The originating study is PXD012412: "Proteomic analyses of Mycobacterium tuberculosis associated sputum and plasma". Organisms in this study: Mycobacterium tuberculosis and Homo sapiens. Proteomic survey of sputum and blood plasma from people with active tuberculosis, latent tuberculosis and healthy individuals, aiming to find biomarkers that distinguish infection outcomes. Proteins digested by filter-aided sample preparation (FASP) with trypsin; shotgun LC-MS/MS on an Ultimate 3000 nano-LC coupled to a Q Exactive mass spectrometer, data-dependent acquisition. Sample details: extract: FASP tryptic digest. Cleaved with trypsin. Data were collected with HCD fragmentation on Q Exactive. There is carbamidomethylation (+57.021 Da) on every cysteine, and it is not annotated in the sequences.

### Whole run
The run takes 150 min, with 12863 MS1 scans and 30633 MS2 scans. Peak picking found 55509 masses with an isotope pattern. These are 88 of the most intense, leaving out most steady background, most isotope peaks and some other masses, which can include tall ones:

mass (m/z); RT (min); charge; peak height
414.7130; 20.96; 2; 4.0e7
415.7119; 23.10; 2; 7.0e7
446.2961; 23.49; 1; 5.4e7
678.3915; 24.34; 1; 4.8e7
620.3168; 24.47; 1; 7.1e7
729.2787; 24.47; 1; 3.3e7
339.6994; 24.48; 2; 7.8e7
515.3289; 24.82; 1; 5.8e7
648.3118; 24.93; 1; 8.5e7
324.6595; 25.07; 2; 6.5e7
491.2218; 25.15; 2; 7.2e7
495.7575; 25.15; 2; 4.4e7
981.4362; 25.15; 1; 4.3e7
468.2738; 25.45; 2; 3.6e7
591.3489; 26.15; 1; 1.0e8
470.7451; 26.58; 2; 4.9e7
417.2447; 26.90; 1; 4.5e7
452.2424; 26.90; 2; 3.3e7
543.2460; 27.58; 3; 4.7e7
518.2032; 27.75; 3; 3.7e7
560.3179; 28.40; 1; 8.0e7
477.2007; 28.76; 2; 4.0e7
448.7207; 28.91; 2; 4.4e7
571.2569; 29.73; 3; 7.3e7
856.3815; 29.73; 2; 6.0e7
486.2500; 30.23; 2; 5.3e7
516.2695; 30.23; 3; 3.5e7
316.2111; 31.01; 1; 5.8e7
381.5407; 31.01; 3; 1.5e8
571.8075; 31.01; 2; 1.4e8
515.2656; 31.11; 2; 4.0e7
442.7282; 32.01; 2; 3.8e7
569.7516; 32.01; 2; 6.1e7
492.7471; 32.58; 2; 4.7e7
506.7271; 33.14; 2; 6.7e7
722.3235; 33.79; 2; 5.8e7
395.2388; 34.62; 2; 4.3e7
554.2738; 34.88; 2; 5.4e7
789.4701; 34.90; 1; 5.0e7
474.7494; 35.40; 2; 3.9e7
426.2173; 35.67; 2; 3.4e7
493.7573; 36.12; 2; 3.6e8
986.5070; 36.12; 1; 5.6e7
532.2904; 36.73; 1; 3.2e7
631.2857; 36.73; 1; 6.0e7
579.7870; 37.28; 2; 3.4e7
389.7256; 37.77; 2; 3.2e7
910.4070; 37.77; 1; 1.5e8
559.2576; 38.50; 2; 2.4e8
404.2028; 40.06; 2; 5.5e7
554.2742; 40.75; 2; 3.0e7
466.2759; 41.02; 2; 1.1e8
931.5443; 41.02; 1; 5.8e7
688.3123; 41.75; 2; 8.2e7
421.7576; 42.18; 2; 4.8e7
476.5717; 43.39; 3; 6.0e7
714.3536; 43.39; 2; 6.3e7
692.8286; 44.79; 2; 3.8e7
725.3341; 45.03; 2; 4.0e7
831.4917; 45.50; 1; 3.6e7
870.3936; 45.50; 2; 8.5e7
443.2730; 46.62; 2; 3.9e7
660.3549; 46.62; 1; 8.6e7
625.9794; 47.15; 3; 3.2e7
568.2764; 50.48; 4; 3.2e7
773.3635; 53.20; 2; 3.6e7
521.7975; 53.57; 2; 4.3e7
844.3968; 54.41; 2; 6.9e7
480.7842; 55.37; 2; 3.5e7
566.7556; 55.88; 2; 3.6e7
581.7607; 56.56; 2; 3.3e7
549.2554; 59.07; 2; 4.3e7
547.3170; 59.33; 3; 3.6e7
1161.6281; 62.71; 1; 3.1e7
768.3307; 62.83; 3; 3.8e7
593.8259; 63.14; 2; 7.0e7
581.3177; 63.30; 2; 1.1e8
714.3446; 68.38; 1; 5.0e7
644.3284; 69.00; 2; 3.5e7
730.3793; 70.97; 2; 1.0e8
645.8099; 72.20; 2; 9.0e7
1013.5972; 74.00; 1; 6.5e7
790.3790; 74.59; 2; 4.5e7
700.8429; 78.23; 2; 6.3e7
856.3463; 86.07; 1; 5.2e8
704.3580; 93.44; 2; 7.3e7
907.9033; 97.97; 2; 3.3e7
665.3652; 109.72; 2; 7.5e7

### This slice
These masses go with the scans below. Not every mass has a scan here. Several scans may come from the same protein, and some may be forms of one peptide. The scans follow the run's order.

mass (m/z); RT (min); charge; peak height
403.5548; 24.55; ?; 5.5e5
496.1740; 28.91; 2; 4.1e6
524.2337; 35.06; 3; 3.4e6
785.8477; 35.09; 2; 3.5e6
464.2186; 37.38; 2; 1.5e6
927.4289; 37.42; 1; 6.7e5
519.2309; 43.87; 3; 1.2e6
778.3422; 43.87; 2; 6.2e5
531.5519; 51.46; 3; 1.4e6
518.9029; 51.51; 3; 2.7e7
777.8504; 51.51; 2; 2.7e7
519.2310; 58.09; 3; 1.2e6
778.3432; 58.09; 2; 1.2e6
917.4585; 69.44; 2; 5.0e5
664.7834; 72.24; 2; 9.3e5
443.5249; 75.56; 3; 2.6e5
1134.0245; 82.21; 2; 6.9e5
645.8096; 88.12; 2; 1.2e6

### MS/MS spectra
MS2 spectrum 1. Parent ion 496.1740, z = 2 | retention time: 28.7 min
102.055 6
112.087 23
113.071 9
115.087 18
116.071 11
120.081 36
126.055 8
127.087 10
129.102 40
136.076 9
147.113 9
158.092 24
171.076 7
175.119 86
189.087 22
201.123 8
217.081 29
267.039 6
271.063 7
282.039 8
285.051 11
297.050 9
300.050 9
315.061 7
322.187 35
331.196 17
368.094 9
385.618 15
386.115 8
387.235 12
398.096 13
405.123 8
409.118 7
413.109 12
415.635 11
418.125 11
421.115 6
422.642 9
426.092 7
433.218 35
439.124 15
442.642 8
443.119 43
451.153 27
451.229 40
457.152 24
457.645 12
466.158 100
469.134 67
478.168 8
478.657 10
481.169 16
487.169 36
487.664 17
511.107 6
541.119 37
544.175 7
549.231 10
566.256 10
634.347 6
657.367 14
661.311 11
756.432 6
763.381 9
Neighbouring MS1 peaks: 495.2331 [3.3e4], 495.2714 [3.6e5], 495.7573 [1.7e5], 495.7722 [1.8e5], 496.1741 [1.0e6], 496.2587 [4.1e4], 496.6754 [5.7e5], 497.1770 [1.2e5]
Best match: SGNEDEFR, carrying a calcium ion in place of two protons (+37.947 Da) at an undetermined site
Match confidence: probable, 90%
Peak identities: 102.055 -> Imm-E | 112.087 -> Imm-R-NH3 | 120.081 -> Imm-F | 158.092 -> y1-NH3 | 175.119 -> y1 | 322.187 -> y2 | 398.096 -> a4 | 415.635 -> y6-NH3 2+ | 426.092 -> b4 | 433.218 -> y3-H2O | 451.229 -> y3 | 487.169 -> parent-H2O 2+ | 487.664 -> parent-NH3 2+ | 541.119 -> b5 | 549.231 -> y4-NH3 | 566.256 -> y4

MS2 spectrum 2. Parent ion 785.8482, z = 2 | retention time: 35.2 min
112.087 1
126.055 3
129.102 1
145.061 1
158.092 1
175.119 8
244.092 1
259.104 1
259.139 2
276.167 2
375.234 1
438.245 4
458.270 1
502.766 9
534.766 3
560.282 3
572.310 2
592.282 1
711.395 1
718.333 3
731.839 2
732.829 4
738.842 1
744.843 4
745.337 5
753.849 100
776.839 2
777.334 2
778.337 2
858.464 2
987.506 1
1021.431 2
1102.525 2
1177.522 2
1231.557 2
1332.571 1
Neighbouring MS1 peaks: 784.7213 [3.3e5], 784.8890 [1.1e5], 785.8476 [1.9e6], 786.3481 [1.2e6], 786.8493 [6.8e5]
Best match: SGNEDEFRNM(+15.99)VTR
Match confidence: probable, 90%
Peak identities: 112.087 -> Imm-R-NH3 | 145.061 -> b2 | 158.092 -> y1-NH3 | 175.119 -> y1 | 259.104 -> b3 | 259.139 -> y2-NH3 | 276.167 -> y2 | 375.234 -> y3 | 458.270 -> y4-CH4SO | 502.766 -> y8-CH4SO 2+ | 534.766 -> y8 2+ | 560.282 -> y9-CH4SO 2+ | 592.282 -> y9 2+ | 753.849 -> parent-CH4SO 2+ | 776.839 -> parent-H2O 2+ | 777.334 -> parent-NH3 2+

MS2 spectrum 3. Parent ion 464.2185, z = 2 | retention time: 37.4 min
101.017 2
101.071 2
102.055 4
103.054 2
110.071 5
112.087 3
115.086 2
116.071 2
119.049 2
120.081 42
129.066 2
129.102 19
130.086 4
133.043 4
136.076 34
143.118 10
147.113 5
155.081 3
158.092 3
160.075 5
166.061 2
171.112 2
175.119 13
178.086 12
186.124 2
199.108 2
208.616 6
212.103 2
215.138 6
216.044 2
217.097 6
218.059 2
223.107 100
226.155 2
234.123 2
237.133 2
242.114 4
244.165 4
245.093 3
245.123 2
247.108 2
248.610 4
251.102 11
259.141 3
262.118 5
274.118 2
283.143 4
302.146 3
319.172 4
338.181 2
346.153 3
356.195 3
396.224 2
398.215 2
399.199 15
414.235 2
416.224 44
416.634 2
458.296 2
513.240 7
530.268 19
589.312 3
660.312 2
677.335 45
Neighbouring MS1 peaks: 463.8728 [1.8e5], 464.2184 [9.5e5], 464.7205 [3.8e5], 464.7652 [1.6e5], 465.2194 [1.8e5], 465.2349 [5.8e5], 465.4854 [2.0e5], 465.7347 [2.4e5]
Best match: SYFNPGSR
Match confidence: secure, 99%
Peak identities: 112.087 -> Imm-R-NH3 | 120.081 -> Imm-F | 136.076 -> Imm-Y | 155.081 -> int(PG) | 158.092 -> y1-NH3 | 175.119 -> y1 | 208.616 -> y4 2+ | 212.103 -> int(NP) | 223.107 -> a2 | 234.123 -> int(FN-CO) | 242.114 -> int(PGS) | 245.123 -> y2-NH3 | 251.102 -> b2 | 262.118 -> int(FN) | 302.146 -> y3-NH3 | 319.172 -> y3 | 398.215 -> y4-H2O | 399.199 -> y4-NH3 | 416.224 -> y4 | 513.240 -> y5-NH3 | 530.268 -> y5 | 660.312 -> y6-NH3 | 677.335 -> y6

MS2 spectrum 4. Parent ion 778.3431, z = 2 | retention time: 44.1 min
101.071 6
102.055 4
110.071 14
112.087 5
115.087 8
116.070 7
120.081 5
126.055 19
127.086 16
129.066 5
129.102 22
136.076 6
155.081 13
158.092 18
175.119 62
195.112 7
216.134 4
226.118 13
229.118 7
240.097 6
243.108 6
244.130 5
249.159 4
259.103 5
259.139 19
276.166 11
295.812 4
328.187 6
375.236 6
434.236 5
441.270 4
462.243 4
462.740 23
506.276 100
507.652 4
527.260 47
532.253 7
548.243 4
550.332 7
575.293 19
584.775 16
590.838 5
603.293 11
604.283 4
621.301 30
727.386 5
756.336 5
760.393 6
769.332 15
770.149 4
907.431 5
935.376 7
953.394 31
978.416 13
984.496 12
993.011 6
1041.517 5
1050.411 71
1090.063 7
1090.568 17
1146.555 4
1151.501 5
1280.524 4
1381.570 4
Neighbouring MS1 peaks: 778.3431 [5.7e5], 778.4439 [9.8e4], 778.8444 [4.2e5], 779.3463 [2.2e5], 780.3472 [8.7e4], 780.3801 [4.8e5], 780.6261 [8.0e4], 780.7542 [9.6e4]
Against scan 2, this peptide measures about 15.01 Da lighter. Recurring here: scan 2's b3, y1, y2 and y3. Shifted by that mass, divided by the ion's charge: that scan's y8 2+ to 527.260, y9 2+ to 584.775.
Best match: SGNEDEFRN(+0.98)MVTR
Match confidence: secure, 99%
Peak identities: 102.055 -> Imm-E | 112.087 -> Imm-R-NH3 | 120.081 -> Imm-F | 158.092 -> y1-NH3 | 175.119 -> y1 | 259.103 -> b3 | 259.139 -> y2-NH3 | 276.166 -> y2 | 375.236 -> y3 | 462.740 -> y7 2+ | 506.276 -> y4 | 527.260 -> y8 2+ | 548.243 -> int(DEFR) | 584.775 -> y9 2+ | 603.293 -> y5-H2O | 621.301 -> y5 | 769.332 -> parent-H2O 2+ | 935.376 -> b8 | 1050.411 -> b9 | 1280.524 -> b11 | 1381.570 -> b12

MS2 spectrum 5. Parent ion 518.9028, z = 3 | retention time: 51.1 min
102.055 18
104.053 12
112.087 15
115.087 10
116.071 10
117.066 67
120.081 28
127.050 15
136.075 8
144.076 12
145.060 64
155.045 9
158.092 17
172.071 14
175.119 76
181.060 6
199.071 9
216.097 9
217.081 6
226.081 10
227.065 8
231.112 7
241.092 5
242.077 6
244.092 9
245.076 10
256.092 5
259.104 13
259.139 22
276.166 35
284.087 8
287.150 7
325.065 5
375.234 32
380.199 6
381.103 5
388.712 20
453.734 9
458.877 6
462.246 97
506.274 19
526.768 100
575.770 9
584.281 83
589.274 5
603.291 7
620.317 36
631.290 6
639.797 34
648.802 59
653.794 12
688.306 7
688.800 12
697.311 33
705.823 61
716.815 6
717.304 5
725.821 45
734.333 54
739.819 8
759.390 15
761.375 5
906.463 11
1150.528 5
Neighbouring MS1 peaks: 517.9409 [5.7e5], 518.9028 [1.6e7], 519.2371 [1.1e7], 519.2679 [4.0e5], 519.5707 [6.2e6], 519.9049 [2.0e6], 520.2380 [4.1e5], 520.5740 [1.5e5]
Compared with scan 4, this peptide measures about 0.99 Da lighter. Shared peaks include scan 4's b3, y1, y2, y3 and y4. Shifted by that mass, divided by the ion's charge: that scan's y5 to 620.317, y7 2+ to 462.246, y8 2+ to 526.768, y9 2+ to 584.281.
Best match: SGNEDEFRNMVTR
Match confidence: secure, 99%
Peak identities: 102.055 -> Imm-E | 104.053 -> Imm-M | 112.087 -> Imm-R-NH3 | 117.066 -> a2 | 120.081 -> Imm-F | 127.050 -> b2-H2O | 144.076 -> int(GN-CO) | 145.060 -> b2 | 158.092 -> y1-NH3 | 172.071 -> int(GN) | 175.119 -> y1 | 216.097 -> int(NE-CO) | 217.081 -> int(ED-CO) | 226.081 -> int(NE-H2O) | 227.065 -> int(ED-H2O) | 241.092 -> b3-H2O | 242.077 -> b3-NH3 | 244.092 -> int(NE) | 245.076 -> int(ED) | 259.104 -> b3 | 259.139 -> y2-NH3 | 276.166 -> y2 | 375.234 -> y3 | 380.199 -> y6-NH3 2+ | 388.712 -> y6 2+ | 453.734 -> y7-NH3 2+ | 462.246 -> y7 2+ | 506.274 -> y4 | 526.768 -> y8 2+ | 575.770 -> y9-NH3 2+ | 584.281 -> y9 2+ | 603.291 -> y5-NH3 | 620.317 -> y5 | 639.797 -> y10-H2O 2+ | 648.802 -> y10 2+ | 697.311 -> y11-NH3 2+ | 705.823 -> y11 2+ | 725.821 -> y12-NH3 2+ | 734.333 -> y12 2+ | 759.390 -> y6-NH3 | 906.463 -> y7-NH3 | 1150.528 -> y9-NH3

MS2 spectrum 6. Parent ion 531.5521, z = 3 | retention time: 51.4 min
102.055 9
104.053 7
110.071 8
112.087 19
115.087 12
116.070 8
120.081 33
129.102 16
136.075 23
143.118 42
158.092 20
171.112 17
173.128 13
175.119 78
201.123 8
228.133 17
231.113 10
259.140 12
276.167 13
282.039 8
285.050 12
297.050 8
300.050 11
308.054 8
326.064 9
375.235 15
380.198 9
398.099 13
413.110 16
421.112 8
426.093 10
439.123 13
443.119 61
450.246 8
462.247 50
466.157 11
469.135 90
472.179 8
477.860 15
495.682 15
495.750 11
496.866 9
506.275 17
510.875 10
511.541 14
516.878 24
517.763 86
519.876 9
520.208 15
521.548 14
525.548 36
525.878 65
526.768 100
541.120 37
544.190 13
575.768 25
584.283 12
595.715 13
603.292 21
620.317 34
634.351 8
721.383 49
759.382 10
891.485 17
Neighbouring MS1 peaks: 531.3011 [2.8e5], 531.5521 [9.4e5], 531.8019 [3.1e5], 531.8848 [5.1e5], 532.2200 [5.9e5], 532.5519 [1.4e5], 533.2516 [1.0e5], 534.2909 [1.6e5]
Compared with scan 5, this peptide measures about 37.95 Da heavier. The peaks in common include that scan's y1, y2, y3, y4, y5, y7 2+, y8 2+ and y9 2+.
Best match: SGNEDEFRNMVTR and a calcium ion in place of two protons (+37.947 Da), position not fixed by the fragments
Match confidence: probable, 90%
Peak identities: 102.055 -> Imm-E | 104.053 -> Imm-M | 112.087 -> Imm-R-NH3 | 120.081 -> Imm-F | 158.092 -> y1-NH3 | 173.128 -> int(VT-CO) | 175.119 -> y1 | 201.123 -> int(VT) | 259.140 -> y2-NH3 | 276.167 -> y2 | 282.039 -> int(NE(+37.95)) | 375.235 -> y3 | 380.198 -> y6-NH3 2+ | 398.099 -> a4 | 426.093 -> b4 | 462.247 -> y7 2+ | 506.275 -> y4 | 517.763 -> y8-H2O 2+ | 525.548 -> parent-H2O 3+ | 525.878 -> parent-NH3 3+ | 526.768 -> y8 2+ | 541.120 -> b5 | 544.190 -> b9 2+ | 575.768 -> y9-NH3 2+ | 584.283 -> y9 2+ | 603.292 -> y5-NH3 | 620.317 -> y5

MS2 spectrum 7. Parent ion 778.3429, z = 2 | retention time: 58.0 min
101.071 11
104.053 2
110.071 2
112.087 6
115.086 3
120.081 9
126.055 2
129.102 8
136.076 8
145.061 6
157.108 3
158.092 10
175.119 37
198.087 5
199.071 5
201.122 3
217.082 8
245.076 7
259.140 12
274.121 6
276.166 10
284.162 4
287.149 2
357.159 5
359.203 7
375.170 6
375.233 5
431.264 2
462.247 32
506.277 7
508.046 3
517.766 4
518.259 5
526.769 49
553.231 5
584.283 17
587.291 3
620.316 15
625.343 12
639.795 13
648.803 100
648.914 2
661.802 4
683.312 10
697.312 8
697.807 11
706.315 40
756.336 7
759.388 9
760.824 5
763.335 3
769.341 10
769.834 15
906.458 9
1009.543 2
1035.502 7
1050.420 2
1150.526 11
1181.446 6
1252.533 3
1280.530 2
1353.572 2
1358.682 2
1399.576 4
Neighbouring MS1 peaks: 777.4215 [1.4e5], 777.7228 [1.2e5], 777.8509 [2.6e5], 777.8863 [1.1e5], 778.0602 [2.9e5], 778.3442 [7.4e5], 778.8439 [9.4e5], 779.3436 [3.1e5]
Same precursor as scan 4, but 14 min later. A modification may sit on another residue here, which would move the fragments between the two sites. Shared peaks include scan 4's b9, b11, y1, y2, y3 and y4.
Best match: SGN(+0.98)EDEFRNMVTR
Match confidence: secure, 99%
Peak identities: 104.053 -> Imm-M | 112.087 -> Imm-R-NH3 | 120.081 -> Imm-F | 145.061 -> b2 | 157.108 -> y1-H2O | 158.092 -> y1-NH3 | 175.119 -> y1 | 201.122 -> int(VT) | 217.082 -> int(N(+0.98)E-CO) | 245.076 -> int(N(+0.98)E) | 259.140 -> y2-NH3 | 276.166 -> y2 | 375.233 -> y3 | 462.247 -> y7 2+ | 506.277 -> y4 | 517.766 -> y8-H2O 2+ | 518.259 -> y8-NH3 2+ | 526.769 -> y8 2+ | 584.283 -> y9 2+ | 620.316 -> y5 | 639.795 -> y10-H2O 2+ | 648.803 -> y10 2+ | 697.312 -> y11-H2O 2+ | 697.807 -> y11-NH3 2+ | 706.315 -> y11 2+ | 759.388 -> y6-NH3 | 769.341 -> parent-H2O 2+ | 769.834 -> parent-NH3 2+ | 906.458 -> y7-NH3 | 1035.502 -> y8-NH3 | 1050.420 -> b9 | 1150.526 -> y9-NH3 | 1181.446 -> b10 | 1280.530 -> b11

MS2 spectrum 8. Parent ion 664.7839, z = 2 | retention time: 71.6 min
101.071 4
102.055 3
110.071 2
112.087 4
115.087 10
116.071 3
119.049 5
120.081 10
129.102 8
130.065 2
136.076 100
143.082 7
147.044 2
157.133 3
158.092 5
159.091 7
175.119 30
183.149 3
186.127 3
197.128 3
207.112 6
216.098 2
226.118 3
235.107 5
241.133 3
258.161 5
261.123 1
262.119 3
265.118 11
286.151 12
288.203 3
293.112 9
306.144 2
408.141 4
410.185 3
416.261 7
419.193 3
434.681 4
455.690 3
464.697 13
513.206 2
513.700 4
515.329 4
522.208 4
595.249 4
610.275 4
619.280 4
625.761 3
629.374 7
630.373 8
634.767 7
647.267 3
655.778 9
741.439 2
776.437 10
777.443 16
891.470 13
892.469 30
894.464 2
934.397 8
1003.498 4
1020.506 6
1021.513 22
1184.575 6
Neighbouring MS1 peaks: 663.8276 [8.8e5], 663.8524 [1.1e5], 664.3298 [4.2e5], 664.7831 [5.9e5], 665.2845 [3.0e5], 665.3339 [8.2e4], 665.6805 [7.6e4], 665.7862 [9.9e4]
Best match: not identified

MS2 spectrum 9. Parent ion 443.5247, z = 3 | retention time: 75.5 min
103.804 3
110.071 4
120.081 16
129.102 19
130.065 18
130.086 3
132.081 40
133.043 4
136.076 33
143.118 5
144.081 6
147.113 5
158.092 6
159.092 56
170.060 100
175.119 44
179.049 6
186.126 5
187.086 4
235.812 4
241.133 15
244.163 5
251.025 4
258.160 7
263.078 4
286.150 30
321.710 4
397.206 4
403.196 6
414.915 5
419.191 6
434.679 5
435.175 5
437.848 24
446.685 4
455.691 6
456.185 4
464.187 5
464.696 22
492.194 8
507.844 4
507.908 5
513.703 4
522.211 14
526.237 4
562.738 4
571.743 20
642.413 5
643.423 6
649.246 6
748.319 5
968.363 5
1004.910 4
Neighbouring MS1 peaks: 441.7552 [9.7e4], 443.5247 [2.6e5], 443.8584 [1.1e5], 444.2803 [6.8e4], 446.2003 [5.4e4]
Best match: WVDIALECER plus a calcium ion in place of two protons (+37.947 Da), site not determined
Match confidence: probable, 90%
Peak identities: 133.043 -> Imm-C(cam) | 158.092 -> y1-NH3 | 159.092 -> Imm-W | 175.119 -> y1 | 258.160 -> a2 | 286.150 -> b2 | 437.848 -> parent-NH3 3+ | 455.691 -> y7-H2O 2+ | 456.185 -> y7-NH3 2+ | 464.187 -> y3 | 464.696 -> y7 2+ | 513.703 -> y8-NH3 2+ | 522.211 -> y8 2+ | 562.738 -> y9-H2O 2+ | 571.743 -> y9 2+

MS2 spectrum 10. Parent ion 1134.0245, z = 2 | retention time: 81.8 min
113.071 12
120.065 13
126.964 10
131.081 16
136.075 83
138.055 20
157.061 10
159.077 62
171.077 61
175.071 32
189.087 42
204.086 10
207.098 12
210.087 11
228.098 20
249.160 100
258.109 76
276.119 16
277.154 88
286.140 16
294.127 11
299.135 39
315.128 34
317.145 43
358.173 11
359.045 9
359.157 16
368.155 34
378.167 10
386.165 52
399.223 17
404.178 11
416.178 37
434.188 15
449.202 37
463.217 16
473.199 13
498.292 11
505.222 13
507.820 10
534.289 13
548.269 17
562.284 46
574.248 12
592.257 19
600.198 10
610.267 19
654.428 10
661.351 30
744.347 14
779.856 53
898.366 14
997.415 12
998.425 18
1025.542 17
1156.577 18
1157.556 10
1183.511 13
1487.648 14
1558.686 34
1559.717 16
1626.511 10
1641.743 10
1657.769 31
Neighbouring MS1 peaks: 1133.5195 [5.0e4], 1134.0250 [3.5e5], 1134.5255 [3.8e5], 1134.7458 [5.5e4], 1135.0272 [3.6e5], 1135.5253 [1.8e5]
Best match: IYVDAVINHMCGNAVSAGTSST
Match confidence: secure, 99%
Peak identities: 120.065 -> y1 | 131.081 -> int(SA-CO) | 136.075 -> Imm-Y | 157.061 -> int(SS-H2O) | 159.077 -> int(SA) | 175.071 -> int(SS) | 189.087 -> y2-H2O | 207.098 -> y2 | 249.160 -> a2 | 276.119 -> y3-H2O | 277.154 -> b2 | 286.140 -> int(VDA) | 294.127 -> y3 | 317.145 -> int(SAGT) | 378.167 -> int(YVD) | 399.223 -> int(DAVI) | 434.188 -> y5-H2O | 449.202 -> int(YVDA) | 505.222 -> y6-H2O | 534.289 -> a5 | 562.284 -> b5 | 592.257 -> y7-H2O | 610.267 -> y7 | 661.351 -> b6 | 744.347 -> b13 2+ | 779.856 -> b14 2+ | 1025.542 -> b9 | 1156.577 -> b10 | 1487.648 -> b13 | 1558.686 -> b14 | 1657.769 -> b15

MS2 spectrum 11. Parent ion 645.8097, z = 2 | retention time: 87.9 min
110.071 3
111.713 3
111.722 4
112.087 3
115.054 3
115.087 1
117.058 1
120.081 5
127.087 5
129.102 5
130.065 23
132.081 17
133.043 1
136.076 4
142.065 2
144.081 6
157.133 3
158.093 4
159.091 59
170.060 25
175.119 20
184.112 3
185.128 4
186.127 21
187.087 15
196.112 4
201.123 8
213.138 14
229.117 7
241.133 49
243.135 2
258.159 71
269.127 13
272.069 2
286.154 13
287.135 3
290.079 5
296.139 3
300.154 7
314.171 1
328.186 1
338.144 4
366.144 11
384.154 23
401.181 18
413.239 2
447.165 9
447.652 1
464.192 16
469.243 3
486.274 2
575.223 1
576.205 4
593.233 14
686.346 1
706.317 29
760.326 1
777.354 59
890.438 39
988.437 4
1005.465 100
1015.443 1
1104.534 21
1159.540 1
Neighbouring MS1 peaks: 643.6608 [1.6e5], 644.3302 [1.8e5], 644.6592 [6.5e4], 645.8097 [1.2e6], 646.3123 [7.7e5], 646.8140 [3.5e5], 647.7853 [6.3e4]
Against scan 9, this peptide measures about 37.95 Da lighter. Recurring here: scan 9's b2, y1 and y3.
Best match: WVDIALECER
Match confidence: secure, 99%
Peak identities: 112.087 -> Imm-R-NH3 | 133.043 -> Imm-C(cam) | 157.133 -> int(IA-CO) | 158.093 -> y1-NH3 | 159.091 -> Imm-W | 175.119 -> y1 | 185.128 -> int(IA) | 201.123 -> int(DI-CO) | 229.117 -> int(DI) | 243.135 -> int(LE) | 258.159 -> a2 | 272.069 -> int(EC-H2O) | 286.154 -> b2 | 287.135 -> y2-NH3 | 290.079 -> int(EC) | 300.154 -> int(DIA) | 314.171 -> int(ALE) | 328.186 -> int(VDI) | 401.181 -> b3 | 413.239 -> int(DIAL) | 447.165 -> y3-NH3 | 464.192 -> y3 | 575.223 -> y4-H2O | 576.205 -> y4-NH3 | 593.233 -> y4 | 706.317 -> y5 | 760.326 -> y6-NH3 | 777.354 -> y6 | 890.438 -> y7 | 988.437 -> y8-NH3 | 1005.465 -> y8 | 1104.534 -> y9

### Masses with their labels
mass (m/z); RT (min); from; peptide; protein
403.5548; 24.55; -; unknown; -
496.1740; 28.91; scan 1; SGNEDEFR plus a calcium ion in place of two protons (+37.947 Da), site not determined; AMY1A (or a close relative)
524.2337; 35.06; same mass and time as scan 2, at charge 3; SGNEDEFRNM(+15.99)VTR; AMY1A (or a close relative)
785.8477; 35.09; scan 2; SGNEDEFRNM(+15.99)VTR; AMY1A (or a close relative)
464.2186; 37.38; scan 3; SYFNPGSR; AMY1A (or a close relative)
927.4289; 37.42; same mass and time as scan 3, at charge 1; SYFNPGSR; AMY1A (or a close relative)
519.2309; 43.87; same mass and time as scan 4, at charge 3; SGNEDEFRN(+0.98)MVTR; AMY1A (or a close relative)
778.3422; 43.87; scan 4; SGNEDEFRN(+0.98)MVTR; AMY1A (or a close relative)
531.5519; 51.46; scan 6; SGNEDEFRNMVTR + a calcium ion in place of two protons (+37.947 Da) (site open); AMY1A (or a close relative)
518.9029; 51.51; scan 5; SGNEDEFRNMVTR; AMY1A (or a close relative)
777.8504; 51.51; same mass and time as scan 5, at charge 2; SGNEDEFRNMVTR; AMY1A (or a close relative)
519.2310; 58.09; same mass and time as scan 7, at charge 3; SGN(+0.98)EDEFRNMVTR; AMY1A (or a close relative)
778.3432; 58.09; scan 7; SGN(+0.98)EDEFRNMVTR; AMY1A (or a close relative)
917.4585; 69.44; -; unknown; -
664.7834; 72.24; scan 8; unknown; -
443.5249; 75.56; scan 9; WVDIALECER + a calcium ion in place of two protons (+37.947 Da) (site open); AMY1A (or a close relative)
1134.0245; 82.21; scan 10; IYVDAVINHMCGNAVSAGTSST; AMY1A (or a close relative)
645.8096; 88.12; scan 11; WVDIALECER; AMY1A (or a close relative)

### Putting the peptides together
- Scans 1, 2, 3, 4, 5, 6, 7, 9, 10 and 11: 5 peptides of Alpha-amylase 1A (AMY1A, P0DUB6). These scans cover residues 36-45, 88-100, 108-129 and 132-139 of its 511 residues. Each could also come from a close relative.